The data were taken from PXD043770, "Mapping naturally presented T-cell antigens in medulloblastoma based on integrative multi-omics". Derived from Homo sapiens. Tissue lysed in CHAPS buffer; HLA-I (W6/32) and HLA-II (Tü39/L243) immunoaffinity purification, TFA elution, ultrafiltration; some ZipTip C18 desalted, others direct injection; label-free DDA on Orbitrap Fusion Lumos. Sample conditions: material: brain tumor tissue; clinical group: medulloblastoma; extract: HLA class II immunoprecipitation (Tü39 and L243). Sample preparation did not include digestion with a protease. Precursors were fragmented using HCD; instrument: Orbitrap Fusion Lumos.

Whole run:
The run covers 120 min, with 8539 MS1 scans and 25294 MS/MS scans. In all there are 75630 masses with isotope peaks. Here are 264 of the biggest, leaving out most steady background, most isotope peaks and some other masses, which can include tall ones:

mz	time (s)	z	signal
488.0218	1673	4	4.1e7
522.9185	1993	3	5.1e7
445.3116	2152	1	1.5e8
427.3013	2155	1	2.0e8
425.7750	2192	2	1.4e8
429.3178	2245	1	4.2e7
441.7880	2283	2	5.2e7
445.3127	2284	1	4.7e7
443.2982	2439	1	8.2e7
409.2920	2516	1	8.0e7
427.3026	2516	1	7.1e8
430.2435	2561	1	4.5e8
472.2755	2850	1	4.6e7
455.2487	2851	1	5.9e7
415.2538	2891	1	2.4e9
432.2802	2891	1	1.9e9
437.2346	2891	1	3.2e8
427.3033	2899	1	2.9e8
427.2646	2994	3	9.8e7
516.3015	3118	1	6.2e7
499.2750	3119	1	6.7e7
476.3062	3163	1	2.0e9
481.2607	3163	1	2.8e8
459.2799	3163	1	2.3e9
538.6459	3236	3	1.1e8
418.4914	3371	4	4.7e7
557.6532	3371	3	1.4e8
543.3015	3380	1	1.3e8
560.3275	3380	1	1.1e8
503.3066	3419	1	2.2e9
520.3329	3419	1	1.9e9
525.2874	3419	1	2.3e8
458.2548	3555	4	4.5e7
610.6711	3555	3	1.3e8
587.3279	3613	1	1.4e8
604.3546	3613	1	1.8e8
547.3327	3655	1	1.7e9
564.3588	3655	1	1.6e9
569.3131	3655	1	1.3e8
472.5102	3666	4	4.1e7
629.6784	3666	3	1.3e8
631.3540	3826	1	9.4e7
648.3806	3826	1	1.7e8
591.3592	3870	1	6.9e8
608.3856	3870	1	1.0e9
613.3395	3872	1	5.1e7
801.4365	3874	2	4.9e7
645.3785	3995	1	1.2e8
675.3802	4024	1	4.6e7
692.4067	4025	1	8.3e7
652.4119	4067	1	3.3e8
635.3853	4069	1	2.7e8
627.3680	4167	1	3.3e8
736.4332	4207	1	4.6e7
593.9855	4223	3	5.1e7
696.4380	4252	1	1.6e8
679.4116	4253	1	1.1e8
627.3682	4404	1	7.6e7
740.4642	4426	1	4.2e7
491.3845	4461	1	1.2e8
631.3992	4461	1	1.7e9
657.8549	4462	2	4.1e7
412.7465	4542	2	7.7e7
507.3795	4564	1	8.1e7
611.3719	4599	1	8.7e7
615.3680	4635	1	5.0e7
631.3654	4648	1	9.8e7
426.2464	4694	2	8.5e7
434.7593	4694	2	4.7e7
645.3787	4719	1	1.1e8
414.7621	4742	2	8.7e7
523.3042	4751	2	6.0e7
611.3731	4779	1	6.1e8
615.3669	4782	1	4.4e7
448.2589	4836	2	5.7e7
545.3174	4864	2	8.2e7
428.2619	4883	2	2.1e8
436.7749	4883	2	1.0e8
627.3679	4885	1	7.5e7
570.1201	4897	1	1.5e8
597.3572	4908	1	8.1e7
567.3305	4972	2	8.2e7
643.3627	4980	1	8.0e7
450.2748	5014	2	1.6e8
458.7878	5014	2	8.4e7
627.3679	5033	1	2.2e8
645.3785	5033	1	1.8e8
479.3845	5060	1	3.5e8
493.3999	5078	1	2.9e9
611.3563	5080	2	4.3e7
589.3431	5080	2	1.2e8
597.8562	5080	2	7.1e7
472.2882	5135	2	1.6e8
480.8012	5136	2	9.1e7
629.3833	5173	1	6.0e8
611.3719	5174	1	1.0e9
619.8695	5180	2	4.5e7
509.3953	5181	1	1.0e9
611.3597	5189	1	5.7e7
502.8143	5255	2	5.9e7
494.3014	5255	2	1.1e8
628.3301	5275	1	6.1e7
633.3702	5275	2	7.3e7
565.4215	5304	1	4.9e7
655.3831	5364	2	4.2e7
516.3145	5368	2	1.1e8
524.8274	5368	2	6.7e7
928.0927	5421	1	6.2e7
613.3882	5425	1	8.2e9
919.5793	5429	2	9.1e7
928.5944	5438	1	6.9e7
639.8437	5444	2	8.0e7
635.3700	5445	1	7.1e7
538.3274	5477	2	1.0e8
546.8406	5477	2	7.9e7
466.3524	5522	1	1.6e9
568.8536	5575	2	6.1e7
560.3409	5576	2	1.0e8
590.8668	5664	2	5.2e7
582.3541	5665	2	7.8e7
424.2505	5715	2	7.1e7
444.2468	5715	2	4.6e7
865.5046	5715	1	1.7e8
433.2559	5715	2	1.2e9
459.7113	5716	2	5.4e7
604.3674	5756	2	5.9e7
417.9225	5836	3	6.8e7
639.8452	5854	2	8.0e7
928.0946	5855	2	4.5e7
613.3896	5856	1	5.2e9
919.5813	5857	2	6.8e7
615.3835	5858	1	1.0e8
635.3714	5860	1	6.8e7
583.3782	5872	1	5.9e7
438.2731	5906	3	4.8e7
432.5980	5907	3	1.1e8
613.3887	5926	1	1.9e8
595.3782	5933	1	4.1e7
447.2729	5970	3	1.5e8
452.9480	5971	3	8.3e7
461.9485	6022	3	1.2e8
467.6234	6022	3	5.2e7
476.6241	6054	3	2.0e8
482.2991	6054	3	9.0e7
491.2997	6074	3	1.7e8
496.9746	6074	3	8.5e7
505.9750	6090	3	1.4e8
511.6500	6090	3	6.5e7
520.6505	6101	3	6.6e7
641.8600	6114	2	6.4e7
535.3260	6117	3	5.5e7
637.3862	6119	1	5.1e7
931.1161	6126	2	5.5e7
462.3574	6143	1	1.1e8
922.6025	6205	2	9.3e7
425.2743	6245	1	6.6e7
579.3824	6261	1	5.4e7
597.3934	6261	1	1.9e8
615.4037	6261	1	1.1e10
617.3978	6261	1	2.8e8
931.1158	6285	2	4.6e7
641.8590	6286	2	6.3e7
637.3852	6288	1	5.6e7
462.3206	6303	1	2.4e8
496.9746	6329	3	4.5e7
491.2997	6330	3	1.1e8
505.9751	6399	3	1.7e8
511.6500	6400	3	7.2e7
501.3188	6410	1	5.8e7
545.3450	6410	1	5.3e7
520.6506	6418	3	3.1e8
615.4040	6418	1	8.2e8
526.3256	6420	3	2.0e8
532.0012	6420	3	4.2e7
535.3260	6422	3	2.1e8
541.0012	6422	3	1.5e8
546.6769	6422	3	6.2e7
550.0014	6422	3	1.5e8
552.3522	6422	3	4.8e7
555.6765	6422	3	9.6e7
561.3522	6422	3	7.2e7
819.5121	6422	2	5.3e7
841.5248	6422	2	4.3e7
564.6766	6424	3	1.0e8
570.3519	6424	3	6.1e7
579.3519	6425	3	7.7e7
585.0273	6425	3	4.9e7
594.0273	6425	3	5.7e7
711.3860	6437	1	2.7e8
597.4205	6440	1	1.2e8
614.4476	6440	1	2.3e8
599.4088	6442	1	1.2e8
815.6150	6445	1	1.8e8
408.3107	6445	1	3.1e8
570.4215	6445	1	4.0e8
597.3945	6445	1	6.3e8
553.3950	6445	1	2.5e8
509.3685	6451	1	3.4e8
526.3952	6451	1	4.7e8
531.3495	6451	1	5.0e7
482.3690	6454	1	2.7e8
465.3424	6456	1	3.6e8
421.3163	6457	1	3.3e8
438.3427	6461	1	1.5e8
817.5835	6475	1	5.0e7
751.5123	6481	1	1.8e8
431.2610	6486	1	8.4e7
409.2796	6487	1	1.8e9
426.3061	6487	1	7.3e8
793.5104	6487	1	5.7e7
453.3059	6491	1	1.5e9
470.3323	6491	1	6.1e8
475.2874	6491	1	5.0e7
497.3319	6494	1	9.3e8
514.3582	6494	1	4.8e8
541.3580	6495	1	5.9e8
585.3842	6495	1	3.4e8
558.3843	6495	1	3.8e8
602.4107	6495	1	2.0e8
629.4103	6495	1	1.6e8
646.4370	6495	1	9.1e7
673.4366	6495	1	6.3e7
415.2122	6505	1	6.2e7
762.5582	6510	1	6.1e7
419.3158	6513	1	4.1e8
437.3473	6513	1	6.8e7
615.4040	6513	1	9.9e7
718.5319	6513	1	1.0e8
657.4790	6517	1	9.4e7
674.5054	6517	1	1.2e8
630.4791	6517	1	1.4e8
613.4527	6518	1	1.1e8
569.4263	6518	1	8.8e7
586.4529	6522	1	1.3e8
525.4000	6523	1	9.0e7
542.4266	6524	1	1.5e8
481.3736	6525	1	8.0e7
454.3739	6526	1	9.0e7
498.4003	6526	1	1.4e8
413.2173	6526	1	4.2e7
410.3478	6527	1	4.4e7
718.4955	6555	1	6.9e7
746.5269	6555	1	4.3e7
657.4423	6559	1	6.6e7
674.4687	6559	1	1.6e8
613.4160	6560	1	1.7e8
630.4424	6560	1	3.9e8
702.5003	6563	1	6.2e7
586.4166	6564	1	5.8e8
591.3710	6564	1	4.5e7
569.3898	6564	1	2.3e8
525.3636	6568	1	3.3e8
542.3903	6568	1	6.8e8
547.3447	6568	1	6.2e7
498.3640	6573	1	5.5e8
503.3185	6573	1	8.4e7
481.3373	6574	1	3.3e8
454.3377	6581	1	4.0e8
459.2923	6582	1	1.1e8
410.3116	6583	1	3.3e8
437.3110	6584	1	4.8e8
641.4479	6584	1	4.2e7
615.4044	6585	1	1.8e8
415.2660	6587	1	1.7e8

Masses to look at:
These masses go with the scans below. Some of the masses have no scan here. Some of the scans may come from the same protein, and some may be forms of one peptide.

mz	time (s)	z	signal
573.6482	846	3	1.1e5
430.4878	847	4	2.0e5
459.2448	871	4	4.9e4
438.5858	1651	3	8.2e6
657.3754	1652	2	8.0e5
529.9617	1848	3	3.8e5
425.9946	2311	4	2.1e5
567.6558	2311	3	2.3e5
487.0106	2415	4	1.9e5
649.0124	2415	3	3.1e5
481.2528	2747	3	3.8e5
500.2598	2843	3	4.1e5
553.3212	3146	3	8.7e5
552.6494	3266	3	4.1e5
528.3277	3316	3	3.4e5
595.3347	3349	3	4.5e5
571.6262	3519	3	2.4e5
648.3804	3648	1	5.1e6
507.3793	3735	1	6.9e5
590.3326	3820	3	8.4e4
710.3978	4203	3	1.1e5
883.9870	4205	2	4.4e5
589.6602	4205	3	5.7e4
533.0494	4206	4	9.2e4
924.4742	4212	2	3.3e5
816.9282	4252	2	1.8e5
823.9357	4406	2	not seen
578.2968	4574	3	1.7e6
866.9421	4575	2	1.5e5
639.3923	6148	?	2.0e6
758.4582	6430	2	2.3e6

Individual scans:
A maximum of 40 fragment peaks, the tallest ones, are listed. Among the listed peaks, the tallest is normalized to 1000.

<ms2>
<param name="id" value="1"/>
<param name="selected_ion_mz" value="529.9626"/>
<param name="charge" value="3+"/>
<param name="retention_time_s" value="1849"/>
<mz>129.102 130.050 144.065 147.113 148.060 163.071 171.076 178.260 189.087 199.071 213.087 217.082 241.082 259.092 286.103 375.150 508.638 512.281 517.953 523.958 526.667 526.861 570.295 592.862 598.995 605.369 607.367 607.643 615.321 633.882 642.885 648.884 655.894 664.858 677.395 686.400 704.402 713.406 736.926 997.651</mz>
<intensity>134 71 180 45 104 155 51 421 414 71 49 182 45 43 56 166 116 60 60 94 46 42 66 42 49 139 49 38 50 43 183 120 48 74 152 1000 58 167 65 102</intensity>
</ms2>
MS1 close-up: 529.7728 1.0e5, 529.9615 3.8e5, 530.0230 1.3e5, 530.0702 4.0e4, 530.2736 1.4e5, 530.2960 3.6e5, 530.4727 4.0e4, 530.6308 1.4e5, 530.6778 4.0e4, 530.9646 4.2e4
Suggested sequence: DTSTIVRKKALPDSG
Match confidence: 0.90
Fragment annotation:
y2 163.071
a2 189.087
b2-H2O 199.071
int(PD) 213.087
b2 217.082
b3-H2O 286.103
y4 375.150
parent-H2O+++ 523.958
b11++ 607.367
y12-H2O++ 633.882
y12++ 642.885
b12++ 655.894
y13-H2O++ 677.395
y13++ 686.400
b13-H2O++ 704.402
b13++ 713.406
y14++ 736.926

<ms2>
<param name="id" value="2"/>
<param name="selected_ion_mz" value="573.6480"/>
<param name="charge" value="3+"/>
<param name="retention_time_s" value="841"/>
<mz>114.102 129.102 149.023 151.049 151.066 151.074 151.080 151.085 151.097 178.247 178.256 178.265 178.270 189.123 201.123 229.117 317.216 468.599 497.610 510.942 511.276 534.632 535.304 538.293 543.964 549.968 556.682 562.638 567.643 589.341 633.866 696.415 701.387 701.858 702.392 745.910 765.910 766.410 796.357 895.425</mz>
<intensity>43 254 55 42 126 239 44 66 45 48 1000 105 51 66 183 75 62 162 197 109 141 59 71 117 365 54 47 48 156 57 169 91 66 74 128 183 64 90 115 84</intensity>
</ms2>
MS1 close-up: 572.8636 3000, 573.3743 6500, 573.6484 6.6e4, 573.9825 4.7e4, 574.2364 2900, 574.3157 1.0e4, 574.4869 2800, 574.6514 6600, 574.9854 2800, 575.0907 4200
Suggested sequence: DLSHGSAQVKGHGKKVA
Match confidence: 0.99
Fragment annotation:
y2 189.123
a2 201.123
b2 229.117
y3 317.216
y14+++ 468.599
y15+++ 497.610
y16+++ 535.304
parent-H2O+++ 567.643
y13++ 633.866
y7 696.415
b14++ 701.858
y14++ 702.392
y15++ 745.910
b15++ 765.910
b15++ M+1 766.410
b8 796.357
b9 895.425

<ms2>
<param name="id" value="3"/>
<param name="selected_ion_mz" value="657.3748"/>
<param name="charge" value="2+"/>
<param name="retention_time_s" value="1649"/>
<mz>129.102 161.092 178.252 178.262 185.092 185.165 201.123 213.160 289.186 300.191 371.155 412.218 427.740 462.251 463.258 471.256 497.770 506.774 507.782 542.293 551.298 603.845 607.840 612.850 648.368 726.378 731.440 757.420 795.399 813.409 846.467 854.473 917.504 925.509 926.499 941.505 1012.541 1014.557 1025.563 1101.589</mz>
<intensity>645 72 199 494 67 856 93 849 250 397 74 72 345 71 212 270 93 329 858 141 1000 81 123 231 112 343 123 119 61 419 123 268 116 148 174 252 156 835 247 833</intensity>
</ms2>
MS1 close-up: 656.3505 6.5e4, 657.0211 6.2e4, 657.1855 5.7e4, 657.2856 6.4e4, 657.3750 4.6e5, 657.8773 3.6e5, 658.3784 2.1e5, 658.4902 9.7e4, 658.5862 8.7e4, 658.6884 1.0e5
Suggested sequence: VLSPADKTNVKAA
Match confidence: 0.99
Fragment annotation:
y2 161.092
int(SP) 185.092
a2 185.165
int(LS) 201.123
b2 213.160
y3 289.186
b3 300.191
int(SPAD) 371.155
int(PADK) 412.218
y10++ 507.782
y11-H2O++ 542.293
y11++ 551.298
b12-H2O++ 603.845
y12++ 607.840
b12++ 612.850
parent-H2O++ 648.368
y7 731.440
y8 846.467
y9 917.504
b9 926.499
y10 1014.557
b10 1025.563
y11 1101.589

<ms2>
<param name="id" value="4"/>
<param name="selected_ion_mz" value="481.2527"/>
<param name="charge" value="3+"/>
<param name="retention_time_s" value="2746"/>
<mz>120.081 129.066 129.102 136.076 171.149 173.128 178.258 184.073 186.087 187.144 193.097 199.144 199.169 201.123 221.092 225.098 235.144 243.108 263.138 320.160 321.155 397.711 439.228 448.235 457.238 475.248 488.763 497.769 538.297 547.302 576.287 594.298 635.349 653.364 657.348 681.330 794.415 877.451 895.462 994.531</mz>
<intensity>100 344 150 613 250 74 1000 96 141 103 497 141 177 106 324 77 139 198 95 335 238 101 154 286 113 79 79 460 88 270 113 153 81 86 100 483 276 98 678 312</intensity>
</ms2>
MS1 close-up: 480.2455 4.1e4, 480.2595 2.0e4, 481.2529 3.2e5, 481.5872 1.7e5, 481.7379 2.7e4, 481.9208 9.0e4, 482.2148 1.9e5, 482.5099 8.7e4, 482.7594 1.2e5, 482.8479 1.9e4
Suggested sequence: GAGYVVTISHTIHS
Match confidence: 0.99
Fragment annotation:
b2 129.066
imm Y 136.076
int(VV-CO) 171.149
int(VT-CO) 173.128
b3 186.087
int(GY-CO) 193.097
int(VV) 199.144
int(VT) 201.123
int(GY) 221.092
y2-H2O 225.098
int(YV-CO) 235.144
y2 243.108
int(YV) 263.138
int(GYV) 320.160
y7++ 397.711
y4-H2O 439.228
y8++ 448.235
y4 457.238
parent-H2O+++ 475.248
y9-H2O++ 488.763
y9++ 497.769
y10-H2O++ 538.297
y10++ 547.302
y5-H2O 576.287
y5 594.298
y12++ 657.348
y6 681.330
y7 794.415
y8-H2O 877.451
y8 895.462
y9 994.531

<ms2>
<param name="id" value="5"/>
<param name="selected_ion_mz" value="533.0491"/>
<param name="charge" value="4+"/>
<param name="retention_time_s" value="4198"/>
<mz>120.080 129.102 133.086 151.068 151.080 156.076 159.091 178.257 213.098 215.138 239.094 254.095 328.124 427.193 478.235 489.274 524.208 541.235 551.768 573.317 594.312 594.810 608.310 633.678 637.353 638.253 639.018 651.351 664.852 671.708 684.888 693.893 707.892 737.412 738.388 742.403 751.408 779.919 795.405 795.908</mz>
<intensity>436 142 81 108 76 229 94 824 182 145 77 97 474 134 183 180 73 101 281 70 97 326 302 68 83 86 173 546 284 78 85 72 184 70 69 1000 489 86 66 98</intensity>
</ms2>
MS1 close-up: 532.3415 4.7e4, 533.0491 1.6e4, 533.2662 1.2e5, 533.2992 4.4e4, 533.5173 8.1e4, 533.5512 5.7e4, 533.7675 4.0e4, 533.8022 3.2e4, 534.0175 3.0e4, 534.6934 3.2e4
Suggested sequence: IRYTKLSDPANWLKIDPV
Match confidence: 0.60
Fragment annotation:
imm W 159.091
y2 215.138
b8++ 489.274
b10++ 573.317
b16+++ 639.018
b13++ 779.919

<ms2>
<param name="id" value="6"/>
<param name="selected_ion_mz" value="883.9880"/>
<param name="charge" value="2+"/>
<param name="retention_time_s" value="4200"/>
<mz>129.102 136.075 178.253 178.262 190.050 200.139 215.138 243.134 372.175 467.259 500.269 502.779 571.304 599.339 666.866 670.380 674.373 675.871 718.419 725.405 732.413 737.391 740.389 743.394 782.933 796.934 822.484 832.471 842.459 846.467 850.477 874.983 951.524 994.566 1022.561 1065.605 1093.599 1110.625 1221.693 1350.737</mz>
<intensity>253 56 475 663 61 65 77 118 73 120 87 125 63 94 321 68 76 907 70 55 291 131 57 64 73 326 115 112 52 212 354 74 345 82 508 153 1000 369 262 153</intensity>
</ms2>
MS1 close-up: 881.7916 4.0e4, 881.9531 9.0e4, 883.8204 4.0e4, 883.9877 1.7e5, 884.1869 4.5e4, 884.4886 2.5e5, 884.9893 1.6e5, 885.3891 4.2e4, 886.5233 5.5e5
Suggested sequence: (pyro)-QLRELNITAAKEIEVG
Match confidence: 0.99
Fragment annotation:
int(AK) 200.139
int(IT) 215.138
int(EL) 243.134
int(EIE) 372.175
b8-H2O++ 467.259
int(KEIE) 500.269
b9-H2O++ 502.779
b12-H2O++ 666.866
y6 674.373
b12++ 675.871
b13++ 732.413
b6 737.391
b14++ 796.934
a7 822.484
b7-H2O 832.471
b15++ 846.467
b7 850.477
parent-H2O++ 874.983
b8 951.524
a9 994.566
b9 1022.561
a10 1065.605
b10 1093.599
b11 1221.693
b12 1350.737

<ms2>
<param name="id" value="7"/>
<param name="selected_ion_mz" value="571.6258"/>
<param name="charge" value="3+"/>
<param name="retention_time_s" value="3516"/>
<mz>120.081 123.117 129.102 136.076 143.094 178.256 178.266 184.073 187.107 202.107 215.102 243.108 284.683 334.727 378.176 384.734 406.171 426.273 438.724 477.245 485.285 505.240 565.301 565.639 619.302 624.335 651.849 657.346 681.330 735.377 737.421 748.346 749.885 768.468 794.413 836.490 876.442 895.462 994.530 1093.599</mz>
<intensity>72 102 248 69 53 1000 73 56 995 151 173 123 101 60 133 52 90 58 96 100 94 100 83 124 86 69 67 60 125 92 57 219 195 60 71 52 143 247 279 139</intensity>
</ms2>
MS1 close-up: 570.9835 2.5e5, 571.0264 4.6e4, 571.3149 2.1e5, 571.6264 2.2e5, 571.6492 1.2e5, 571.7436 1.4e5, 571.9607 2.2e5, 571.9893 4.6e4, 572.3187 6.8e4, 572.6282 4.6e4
Relative to scan 4, the neutral mass is about 271.12 Da heavier. The peaks in common include scan 4's y2, y6, y7, y8, y9 and y12++.
Suggested sequence: DVGGAGYVVTISHTIHS
Match confidence: 0.99
Fragment annotation:
imm Y 136.076
a2 187.107
b2 215.102
y2 243.108
y12++ 657.346
y6 681.330
y15++ 749.885
y7 794.413
y8 895.462
y9 994.530
y10 1093.599

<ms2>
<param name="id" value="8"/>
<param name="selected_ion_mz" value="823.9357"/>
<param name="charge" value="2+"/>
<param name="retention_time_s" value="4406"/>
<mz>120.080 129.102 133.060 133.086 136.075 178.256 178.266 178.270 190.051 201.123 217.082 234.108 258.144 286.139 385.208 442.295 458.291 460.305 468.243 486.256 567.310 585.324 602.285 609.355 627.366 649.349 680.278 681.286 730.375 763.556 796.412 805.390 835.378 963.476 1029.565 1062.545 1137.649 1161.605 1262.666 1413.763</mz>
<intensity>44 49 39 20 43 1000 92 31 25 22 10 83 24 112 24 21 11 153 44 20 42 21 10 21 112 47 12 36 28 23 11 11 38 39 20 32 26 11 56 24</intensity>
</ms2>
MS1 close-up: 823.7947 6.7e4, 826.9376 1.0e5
Suggested sequence: DGLVTVVKPIDFETN
Match confidence: 0.99
Fragment annotation:
imm F 120.080
y1 133.060
y2-NH3 217.082
y2 234.108
a3 258.144
b3 286.139
b4 385.208
b5-H2O 468.243
b5 486.256
b6-H2O 567.310
b6 585.324
int(PIDFE) 602.285
y7 835.378
y8 963.476
y9 1062.545
b11 1137.649
y10 1161.605
y11 1262.666
b13 1413.763

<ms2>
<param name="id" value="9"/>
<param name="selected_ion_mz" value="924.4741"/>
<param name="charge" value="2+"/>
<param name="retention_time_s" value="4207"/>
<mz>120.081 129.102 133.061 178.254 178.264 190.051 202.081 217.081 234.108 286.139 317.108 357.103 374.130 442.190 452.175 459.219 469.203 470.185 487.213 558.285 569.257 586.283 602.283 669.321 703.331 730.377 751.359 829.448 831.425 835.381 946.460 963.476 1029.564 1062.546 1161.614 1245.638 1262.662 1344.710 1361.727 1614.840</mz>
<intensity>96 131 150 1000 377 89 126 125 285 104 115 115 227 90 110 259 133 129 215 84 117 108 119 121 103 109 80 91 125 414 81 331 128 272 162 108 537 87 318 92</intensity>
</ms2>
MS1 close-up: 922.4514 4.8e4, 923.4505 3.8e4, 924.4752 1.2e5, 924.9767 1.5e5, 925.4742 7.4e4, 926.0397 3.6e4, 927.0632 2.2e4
Against scan 8, this peptide measures about 201.08 Da heavier. The peaks in common include that scan's y1, y2, y7, y8, y9, y10 and y11. Moved by the same mass: that scan's b3 to 487.213 (b5 here), b4 to 586.283 (b6 here), b13 to 1614.840 (b15 here).
Suggested sequence: SNDGLVTVVKPIDFETN
Match confidence: 0.99
Fragment annotation:
imm F 120.081
y1 133.061
b2 202.081
y2-NH3 217.081
y2 234.108
int(DGL) 286.139
b3 317.108
b4-NH3 357.103
b4 374.130
a5 459.219
b5-H2O 469.203
b5-NH3 470.185
b5 487.213
a6 558.285
b6-NH3 569.257
b6 586.283
int(PIDFE) 602.283
b7-H2O 669.321
int(PIDFET) 703.331
y7 835.381
y8 963.476
y9 1062.546
y10 1161.614
y11-NH3 1245.638
y11 1262.662
y12-NH3 1344.710
y12 1361.727
b15 1614.840

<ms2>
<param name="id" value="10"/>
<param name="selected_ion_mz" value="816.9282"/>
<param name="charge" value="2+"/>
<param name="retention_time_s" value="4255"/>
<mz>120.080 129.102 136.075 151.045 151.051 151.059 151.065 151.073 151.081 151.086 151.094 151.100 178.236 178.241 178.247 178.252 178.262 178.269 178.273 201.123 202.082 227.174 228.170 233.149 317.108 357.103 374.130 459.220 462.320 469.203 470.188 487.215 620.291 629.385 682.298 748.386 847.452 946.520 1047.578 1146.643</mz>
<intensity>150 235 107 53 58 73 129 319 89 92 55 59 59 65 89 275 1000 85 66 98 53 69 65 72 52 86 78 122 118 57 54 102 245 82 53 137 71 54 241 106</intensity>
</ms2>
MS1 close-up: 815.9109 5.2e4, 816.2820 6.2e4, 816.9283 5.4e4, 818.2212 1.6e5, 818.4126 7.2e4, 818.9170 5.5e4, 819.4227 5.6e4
Relative to scan 9, the neutral mass is about 215.09 Da lighter. Recurring here: that scan's b2, b3, b4 and b5. Shifted by that mass: scan 9's y7 to 620.291 (y5 here), y8 to 748.386 (y6 here), y9 to 847.452 (y7 here), y10 to 946.520 (y8 here), y11 to 1047.578 (y9 here).
Suggested sequence: SNDGLVTVVKPIDFE
Match confidence: 0.99
Fragment annotation:
imm F 120.080
b2 202.082
b3 317.108
b4-NH3 357.103
b4 374.130
a5 459.220
b5-H2O 469.203
b5-NH3 470.188
b5 487.215
y5 620.291
y6 748.386
y7 847.452
y8 946.520
y9 1047.578
y10 1146.643

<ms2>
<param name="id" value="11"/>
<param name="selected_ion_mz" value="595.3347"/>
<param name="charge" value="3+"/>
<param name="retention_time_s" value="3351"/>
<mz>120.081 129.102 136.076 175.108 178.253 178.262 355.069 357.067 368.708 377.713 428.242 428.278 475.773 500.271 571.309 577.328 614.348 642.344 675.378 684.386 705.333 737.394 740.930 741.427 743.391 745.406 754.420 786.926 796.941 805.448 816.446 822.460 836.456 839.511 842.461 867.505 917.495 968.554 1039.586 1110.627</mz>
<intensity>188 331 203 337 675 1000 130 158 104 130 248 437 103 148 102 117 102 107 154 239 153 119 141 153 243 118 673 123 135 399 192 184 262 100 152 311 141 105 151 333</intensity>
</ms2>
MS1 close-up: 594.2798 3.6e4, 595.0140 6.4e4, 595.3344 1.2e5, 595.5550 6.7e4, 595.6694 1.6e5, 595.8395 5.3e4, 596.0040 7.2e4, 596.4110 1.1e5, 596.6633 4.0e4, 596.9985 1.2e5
Against scan 6, this peptide measures about 17.02 Da heavier. Moved by the same mass: that scan's b6 to 754.420, b7 to 867.505, b8 to 968.554, b9 to 1039.586, b10 to 1110.627.
Suggested sequence: QLRELNITAAKEIEVG
Match confidence: 0.99
Fragment annotation:
y2 175.108
b6-H2O++ 368.708
b6++ 377.713
b8-H2O++ 475.773
int(KEIE) 500.271
b12-H2O++ 675.378
b12++ 684.386
b6-NH3 737.394
b13++ 740.930
b13++ M+1 741.427
y7 745.406
b6 754.420
b14-NH3++ 796.941
b14++ 805.448
y8 816.446
a7 839.511
b7 867.505
y9 917.495
b8 968.554
b9 1039.586
b10 1110.627

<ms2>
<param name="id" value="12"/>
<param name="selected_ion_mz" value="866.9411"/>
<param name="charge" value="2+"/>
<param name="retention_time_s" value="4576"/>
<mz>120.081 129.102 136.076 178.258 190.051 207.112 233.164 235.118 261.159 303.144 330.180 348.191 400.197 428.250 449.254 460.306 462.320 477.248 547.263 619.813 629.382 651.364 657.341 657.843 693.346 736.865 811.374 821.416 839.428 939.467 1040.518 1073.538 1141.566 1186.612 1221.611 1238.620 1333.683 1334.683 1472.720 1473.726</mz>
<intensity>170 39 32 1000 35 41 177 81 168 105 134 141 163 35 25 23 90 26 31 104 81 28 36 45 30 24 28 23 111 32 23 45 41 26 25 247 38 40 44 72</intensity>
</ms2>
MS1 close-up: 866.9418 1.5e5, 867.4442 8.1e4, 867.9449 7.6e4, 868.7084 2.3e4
Suggested sequence: FLSFPTTKTYFPHF
Match confidence: 0.99
Fragment annotation:
imm F 120.081
imm Y 136.076
a2 233.164
int(PH) 235.118
b2 261.159
y2 303.144
b3-H2O 330.180
b3 348.191
y3 400.197
int(PTTK) 428.250
b4-H2O 477.248
y4 547.263
y10++ 619.813
y11++ 693.346
y12++ 736.865
y6 811.374
y7 939.467
y8 1040.518
y9 1141.566
b10 1186.612
y10 1238.620
b11 1333.683
b11 M+1 1334.683
y12 1472.720
y12 M+1 1473.726

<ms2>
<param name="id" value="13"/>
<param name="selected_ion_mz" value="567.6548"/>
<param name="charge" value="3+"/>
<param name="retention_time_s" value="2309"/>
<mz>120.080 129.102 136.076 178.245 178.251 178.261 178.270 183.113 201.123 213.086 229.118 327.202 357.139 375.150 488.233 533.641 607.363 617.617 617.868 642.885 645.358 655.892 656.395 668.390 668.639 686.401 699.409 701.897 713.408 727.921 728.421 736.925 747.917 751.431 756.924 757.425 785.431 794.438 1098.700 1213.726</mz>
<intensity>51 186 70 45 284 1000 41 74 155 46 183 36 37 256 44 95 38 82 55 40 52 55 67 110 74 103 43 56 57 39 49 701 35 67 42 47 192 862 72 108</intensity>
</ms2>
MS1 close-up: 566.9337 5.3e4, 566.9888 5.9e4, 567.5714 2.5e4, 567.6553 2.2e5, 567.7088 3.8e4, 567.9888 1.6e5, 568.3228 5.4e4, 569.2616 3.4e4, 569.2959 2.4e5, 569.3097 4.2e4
Against scan 1, the neutral mass is about 113.08 Da heavier. Recurring here: scan 1's y4, y12++, y13++ and y14++.
Suggested sequence: IDTSTIVRKKALPDSG
Match confidence: 0.90
Fragment annotation:
a2 201.123
int(PD) 213.086
b2 229.118
y4-H2O 357.139
y4 375.150
y5 488.233
b11++ 607.363
y12++ 642.885
y13++ 686.401
y14-H2O++ 727.921
y14-H2O++ M+1 728.421
y14++ 736.925
y15-H2O++ 785.431
y15++ 794.438
b11 1213.726

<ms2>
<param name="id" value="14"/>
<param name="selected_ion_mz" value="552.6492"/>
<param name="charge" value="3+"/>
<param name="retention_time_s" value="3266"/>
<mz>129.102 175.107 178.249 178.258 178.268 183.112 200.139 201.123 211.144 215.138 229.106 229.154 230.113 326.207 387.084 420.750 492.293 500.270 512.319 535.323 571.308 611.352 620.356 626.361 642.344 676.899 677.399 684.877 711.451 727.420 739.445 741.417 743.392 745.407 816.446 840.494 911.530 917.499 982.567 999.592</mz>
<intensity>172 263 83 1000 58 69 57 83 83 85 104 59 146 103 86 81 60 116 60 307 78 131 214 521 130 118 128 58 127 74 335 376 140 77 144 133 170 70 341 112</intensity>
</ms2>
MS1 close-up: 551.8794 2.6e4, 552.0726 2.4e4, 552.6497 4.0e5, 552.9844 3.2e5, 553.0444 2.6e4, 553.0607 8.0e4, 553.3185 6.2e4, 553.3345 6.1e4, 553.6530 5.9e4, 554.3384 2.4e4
Compared with scan 11, this peptide measures about 128.06 Da lighter. The peaks in common include scan 11's y2, y7, y8 and y9. Shifted by that mass: that scan's b6 to 626.361 (b5 here), b7 to 739.445 (b6 here), b8 to 840.494 (b7 here), b9 to 911.530 (b8 here), b10 to 982.567 (b9 here).
Suggested sequence: LRELNITAAKEIEVG
Match confidence: 0.99
Fragment annotation:
y2 175.107
int(AK) 200.139
int(IT) 215.138
b7++ 420.750
int(KEIE) 500.270
b4 512.319
b11-H2O++ 611.352
b11++ 620.356
b5 626.361
b12++ 676.899
b12++ M+1 677.399
y13-H2O++ 684.877
a6 711.451
b6 739.445
b13++ 741.417
y7 745.407
y8 816.446
b7 840.494
b8 911.530
y9 917.499
b9 982.567

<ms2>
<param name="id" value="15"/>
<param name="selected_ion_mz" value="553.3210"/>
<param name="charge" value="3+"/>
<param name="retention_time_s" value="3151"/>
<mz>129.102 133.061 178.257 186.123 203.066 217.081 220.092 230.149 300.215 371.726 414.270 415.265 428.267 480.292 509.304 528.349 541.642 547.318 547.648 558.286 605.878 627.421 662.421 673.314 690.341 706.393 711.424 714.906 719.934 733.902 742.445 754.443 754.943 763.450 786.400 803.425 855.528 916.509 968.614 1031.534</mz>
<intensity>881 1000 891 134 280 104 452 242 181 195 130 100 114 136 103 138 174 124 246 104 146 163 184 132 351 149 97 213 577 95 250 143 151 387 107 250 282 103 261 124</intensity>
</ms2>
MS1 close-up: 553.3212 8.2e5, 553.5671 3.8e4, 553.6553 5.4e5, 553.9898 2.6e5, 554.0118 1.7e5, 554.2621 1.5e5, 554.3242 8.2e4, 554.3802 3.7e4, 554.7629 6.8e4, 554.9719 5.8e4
Suggested sequence: TKGKIVDLLKNLDSN
Match confidence: 0.99
Fragment annotation:
y1 133.061
int(KG) 186.123
y2-NH3 203.066
y2 220.092
b2 230.149
b7++ 371.726
b4 415.265
b8++ 428.267
b5 528.349
parent-H2O+++ 547.318
parent-NH3+++ 547.648
b11++ 605.878
b6 627.421
b12++ 662.421
y6-NH3 673.314
y6 690.341
y13-NH3++ 706.393
b13-NH3++ 711.424
y13++ 714.906
b13++ 719.934
b7 742.445
b14-H2O++ 754.443
b14-NH3++ 754.943
b14++ 763.450
y7-NH3 786.400
y7 803.425
b8 855.528
y8 916.509
b9 968.614
y9 1031.534

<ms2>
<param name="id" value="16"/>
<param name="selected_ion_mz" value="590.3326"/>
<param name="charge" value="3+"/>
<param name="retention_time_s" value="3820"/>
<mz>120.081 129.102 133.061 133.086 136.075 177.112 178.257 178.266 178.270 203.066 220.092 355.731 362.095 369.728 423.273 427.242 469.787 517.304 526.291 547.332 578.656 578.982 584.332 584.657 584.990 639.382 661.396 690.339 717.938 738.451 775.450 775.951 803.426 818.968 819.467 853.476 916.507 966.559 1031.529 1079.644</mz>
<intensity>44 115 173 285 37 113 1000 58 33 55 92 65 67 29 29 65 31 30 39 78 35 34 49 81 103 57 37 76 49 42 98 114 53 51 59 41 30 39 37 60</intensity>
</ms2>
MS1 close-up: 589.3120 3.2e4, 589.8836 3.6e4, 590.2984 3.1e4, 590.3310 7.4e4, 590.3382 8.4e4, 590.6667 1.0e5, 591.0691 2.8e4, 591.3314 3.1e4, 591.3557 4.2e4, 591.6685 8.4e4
Relative to scan 15, the neutral mass is about 111.03 Da heavier. Shared peaks include that scan's y1, y2, y6, y7, y8 and y9. Moved by the same mass, divided by the ion's charge: that scan's b4 to 526.291 (b5 here), b5 to 639.382 (b6 here), b6 to 738.451 (b7 here), b7 to 853.476 (b8 here), b7++ to 427.242 (b8++ here).
Suggested sequence: (pyro)-QTKGKIVDLLKNLDSN
Match confidence: 0.99
Fragment annotation:
y1 133.061
y2-NH3 203.066
y2 220.092
b7++ 369.728
b8++ 427.242
b5 526.291
parent-H2O+++ 584.332
parent-NH3+++ 584.657
parent-NH3+++ M+1 584.990
b6 639.382
b12++ 661.396
y6 690.339
b13++ 717.938
b7 738.451
b14++ 775.450
b14++ M+1 775.951
y7 803.426
b15++ 818.968
b15++ M+1 819.467
b8 853.476
y8 916.507
b9 966.559
y9 1031.529
b10 1079.644

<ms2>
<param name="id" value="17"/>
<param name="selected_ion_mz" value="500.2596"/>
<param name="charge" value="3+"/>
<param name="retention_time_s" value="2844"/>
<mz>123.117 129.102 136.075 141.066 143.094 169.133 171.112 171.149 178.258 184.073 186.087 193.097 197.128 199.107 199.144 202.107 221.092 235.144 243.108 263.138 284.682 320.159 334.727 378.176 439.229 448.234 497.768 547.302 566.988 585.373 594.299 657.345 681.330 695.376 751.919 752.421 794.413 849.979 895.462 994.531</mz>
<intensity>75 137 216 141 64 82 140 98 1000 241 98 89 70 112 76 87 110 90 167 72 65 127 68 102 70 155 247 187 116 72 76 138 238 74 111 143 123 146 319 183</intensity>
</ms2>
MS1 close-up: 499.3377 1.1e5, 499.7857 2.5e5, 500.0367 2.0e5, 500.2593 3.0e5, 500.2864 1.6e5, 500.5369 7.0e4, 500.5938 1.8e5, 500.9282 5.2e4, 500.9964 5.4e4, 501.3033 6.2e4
Relative to scan 4, the neutral mass is about 57.02 Da heavier. Shared peaks include scan 4's y6, y7, y8, y8++, y9, y9++, y10++ and y12++. Moved by the same mass: scan 4's b2 to 186.087 (b3 here), b3 to 243.108 (b4 here).
Suggested sequence: GGAGYVVTISHTIHS
Match confidence: 0.99
Fragment annotation:
imm Y 136.075
b3 186.087
b4 243.108
int(GYV) 320.159
y4-H2O 439.229
y8++ 448.234
y9++ 497.768
y10++ 547.302
y5 594.299
y12++ 657.345
y6 681.330
y7 794.413
y8 895.462
y9 994.531

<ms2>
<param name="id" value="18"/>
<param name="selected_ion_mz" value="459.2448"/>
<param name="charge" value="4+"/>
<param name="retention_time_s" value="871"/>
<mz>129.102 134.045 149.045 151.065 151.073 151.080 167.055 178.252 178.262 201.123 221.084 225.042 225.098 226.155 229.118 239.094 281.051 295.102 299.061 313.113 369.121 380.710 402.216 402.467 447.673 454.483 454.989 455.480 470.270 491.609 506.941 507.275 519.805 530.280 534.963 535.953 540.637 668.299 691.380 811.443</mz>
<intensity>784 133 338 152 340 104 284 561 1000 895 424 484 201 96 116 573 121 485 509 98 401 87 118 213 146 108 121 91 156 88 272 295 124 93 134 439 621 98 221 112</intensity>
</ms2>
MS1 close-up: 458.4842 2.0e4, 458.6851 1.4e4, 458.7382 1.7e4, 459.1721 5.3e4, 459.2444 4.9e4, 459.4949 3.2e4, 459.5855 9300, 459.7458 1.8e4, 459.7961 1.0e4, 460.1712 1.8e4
Compared with scan 2, this peptide measures about 115.03 Da heavier. Shared peaks include scan 2's b2. Shifted by that mass, divided by the ion's charge: that scan's y7 to 811.443 (y8 here), y13++ to 691.380 (y14++ here), y14+++ to 506.941 (y15+++ here), y15+++ to 535.953 (y16+++ here).
Suggested sequence: DLSHGSAQVKGHGKKVAD
Match confidence: 0.90
Fragment annotation:
y1 134.045
a2 201.123
b2 229.118
y16++++ 402.216
y16++++ M+1 402.467
parent-NH3++++ 454.989
y9++ 470.270
y15+++ 506.941
y15+++ M+1 507.275
y10++ 519.805
y16+++ 535.953
b7 668.299
y14++ 691.380
y8 811.443

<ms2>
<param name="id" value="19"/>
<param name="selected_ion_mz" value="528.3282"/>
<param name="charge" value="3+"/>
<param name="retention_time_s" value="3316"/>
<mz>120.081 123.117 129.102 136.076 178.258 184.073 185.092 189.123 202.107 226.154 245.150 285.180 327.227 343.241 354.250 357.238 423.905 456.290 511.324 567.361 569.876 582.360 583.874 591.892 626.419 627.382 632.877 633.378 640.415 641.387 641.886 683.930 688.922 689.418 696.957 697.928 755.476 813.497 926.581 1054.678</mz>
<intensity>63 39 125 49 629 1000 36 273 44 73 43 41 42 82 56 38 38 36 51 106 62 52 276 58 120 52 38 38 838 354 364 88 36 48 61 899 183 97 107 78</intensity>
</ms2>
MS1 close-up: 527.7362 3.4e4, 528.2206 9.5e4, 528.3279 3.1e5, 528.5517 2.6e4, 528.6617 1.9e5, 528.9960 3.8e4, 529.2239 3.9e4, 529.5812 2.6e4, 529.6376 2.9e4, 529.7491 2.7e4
Suggested sequence: DPKKLFVPRTVIIG
Match confidence: 0.90
Fragment annotation:
imm F 120.081
a2 185.092
y2 189.123
int(PK) 226.154
int(PKK) 354.250
int(PRTVI) 567.361
b5 582.360
b11-NH3++ 632.877
b11-NH3++ M+1 633.378
y6-H2O 640.415
b11++ 641.387
b11++ M+1 641.886
b12-H2O++ 688.922
b12-NH3++ 689.418
b12++ 697.928
y7 755.476

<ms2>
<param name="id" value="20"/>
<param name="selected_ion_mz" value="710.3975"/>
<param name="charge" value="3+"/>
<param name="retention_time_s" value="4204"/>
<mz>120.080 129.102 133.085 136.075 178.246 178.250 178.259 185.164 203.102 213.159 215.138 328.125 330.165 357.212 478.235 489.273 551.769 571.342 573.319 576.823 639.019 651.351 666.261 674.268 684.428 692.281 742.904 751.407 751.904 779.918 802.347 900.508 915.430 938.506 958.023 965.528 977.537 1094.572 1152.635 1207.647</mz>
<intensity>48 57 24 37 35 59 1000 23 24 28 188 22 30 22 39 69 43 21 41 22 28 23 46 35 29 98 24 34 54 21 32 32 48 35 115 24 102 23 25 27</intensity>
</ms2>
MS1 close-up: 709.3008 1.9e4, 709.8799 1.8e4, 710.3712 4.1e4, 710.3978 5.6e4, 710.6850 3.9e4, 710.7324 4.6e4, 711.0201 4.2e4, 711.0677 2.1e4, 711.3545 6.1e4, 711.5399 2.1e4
Suggested sequence: IRYTKLSDPANWLKIDPV
Match confidence: 0.90
Fragment annotation:
imm Y 136.075
y2 215.138
y3 330.165
int(KID) 357.212
b8++ 489.273
y5 571.342
b10++ 573.319
y10++ 576.823
y6 684.428
b13++ 779.918
b15++ 900.508
b16++ 958.023
b8 977.537
y10 1152.635

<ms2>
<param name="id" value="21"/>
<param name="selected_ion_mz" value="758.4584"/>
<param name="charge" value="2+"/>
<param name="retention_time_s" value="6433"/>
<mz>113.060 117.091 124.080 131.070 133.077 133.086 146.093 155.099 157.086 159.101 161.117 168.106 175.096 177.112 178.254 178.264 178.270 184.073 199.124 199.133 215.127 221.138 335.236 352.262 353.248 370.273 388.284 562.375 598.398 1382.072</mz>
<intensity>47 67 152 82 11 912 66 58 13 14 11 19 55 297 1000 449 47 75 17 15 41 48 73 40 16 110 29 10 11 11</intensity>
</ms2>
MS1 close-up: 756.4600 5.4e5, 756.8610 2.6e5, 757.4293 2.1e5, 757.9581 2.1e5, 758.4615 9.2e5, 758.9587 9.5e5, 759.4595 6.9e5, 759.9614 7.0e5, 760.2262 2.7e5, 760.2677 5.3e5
Suggested sequence: no reliable match

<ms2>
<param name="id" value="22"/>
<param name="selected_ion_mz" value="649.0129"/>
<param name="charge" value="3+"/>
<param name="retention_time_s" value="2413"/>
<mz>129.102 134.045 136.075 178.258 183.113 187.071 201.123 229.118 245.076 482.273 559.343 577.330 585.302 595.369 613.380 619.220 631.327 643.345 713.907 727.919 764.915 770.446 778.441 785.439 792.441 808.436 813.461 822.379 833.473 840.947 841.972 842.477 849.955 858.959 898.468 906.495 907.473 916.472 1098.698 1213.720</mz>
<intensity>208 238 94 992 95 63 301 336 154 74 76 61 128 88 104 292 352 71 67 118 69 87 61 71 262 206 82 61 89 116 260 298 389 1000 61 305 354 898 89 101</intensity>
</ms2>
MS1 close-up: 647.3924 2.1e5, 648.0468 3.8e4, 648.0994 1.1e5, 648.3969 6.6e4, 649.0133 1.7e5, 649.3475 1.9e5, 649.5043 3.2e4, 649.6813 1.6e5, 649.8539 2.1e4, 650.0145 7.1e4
Against scan 13, the neutral mass is about 244.07 Da heavier. Recurring here: that scan's b2 and b11. Shifted by that mass, divided by the ion's charge: that scan's y4 to 619.220 (y6 here), y12++ to 764.915 (y14++ here), y13++ to 808.436 (y15++ here), y14++ to 858.959 (y16++ here), y15++ to 916.472 (y17++ here).
Suggested sequence: IDTSTIVRKKALPDSGED
Match confidence: 0.99
Fragment annotation:
y1 134.045
int(GE) 187.071
a2 201.123
b2 229.118
y2-H2O 245.076
y6 619.220
b6 631.327
y14++ 764.915
y15++ 808.436
b15++ 813.461
b16++ 841.972
b16++ M+1 842.477
y16-H2O++ 849.955
y16++ 858.959
b17++ 906.495
y17-H2O++ 907.473
y17++ 916.472
b11 1213.720

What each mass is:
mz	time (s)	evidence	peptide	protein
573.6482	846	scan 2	DLSHGSAQVKGHGKKVA	HBA1 (or a close relative)
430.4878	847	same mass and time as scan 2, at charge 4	DLSHGSAQVKGHGKKVA	HBA1 (or a close relative)
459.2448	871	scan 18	DLSHGSAQVKGHGKKVAD	HBA1 (or a close relative)
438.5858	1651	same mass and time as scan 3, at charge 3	VLSPADKTNVKAA	HBA1 (or a close relative)
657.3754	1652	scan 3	VLSPADKTNVKAA	HBA1 (or a close relative)
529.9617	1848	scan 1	DTSTIVRKKALPDSG	STRN
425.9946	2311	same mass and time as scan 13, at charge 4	IDTSTIVRKKALPDSG	STRN
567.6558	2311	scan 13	IDTSTIVRKKALPDSG	STRN
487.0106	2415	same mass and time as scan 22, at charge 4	IDTSTIVRKKALPDSGED	STRN
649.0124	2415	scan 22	IDTSTIVRKKALPDSGED	STRN
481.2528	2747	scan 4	GAGYVVTISHTIHS	CACHD1
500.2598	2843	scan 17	GGAGYVVTISHTIHS	CACHD1
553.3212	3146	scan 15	TKGKIVDLLKNLDSN	SERPINA5
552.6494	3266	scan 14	LRELNITAAKEIEVG	RPS7
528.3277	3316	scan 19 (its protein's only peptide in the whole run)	DPKKLFVPRTVIIG	PYGL (rests on one peptide)
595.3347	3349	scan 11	QLRELNITAAKEIEVG	RPS7
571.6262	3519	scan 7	DVGGAGYVVTISHTIHS	CACHD1
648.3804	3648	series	probably an ethoxylated polymer, in a series 44.026 Da apart in neutral mass	-
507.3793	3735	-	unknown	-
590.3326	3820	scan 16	(pyro)-QTKGKIVDLLKNLDSN	SERPINA5
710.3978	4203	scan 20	IRYTKLSDPANWLKIDPV	CDH2
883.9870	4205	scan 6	(pyro)-QLRELNITAAKEIEVG	RPS7
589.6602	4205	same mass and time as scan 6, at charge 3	(pyro)-QLRELNITAAKEIEVG	RPS7
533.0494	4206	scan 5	IRYTKLSDPANWLKIDPV (uncertain)	CDH2, if the peptide is right
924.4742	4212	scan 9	SNDGLVTVVKPIDFETN	CDH2
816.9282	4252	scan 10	SNDGLVTVVKPIDFE	CDH2
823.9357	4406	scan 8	DGLVTVVKPIDFETN	CDH2
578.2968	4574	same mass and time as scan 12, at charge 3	FLSFPTTKTYFPHF	HBA1 (or a close relative)
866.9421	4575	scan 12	FLSFPTTKTYFPHF	HBA1 (or a close relative)
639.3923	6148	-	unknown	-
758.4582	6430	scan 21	unknown	-

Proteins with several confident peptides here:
- Scans 1, 13 and 22: 3 peptides of Striatin (STRN, O43815). These scans cover residues 261-278 of its 780 residues.
- Scans 2, 3, 12 and 18: 4 peptides of Hemoglobin subunit alpha (HBA1, P69905). These scans cover residues 2-14 and 34-65 of its 142 residues.
- Scans 4, 7 and 17: 3 peptides of VWFA and cache domain-containing protein 1 (CACHD1, Q5VU97). These scans cover residues 778-794 of its 1274 residues.
- Scans 6, 11 and 14: 2 peptides of Small ribosomal subunit protein eS7 (RPS7, P62081). These scans cover residues 39-54 of its 194 residues.
- Scans 8, 9, 10 and 20: 4 peptides of Cadherin-2 (CDH2, P19022). These scans cover residues 439-455 and 532-549 of its 906 residues. Scan 5 may belong here too.
- Scans 15 and 16: 2 peptides of Plasma serine protease inhibitor (SERPINA5, P05154). These scans cover residues 179-194 of its 406 residues.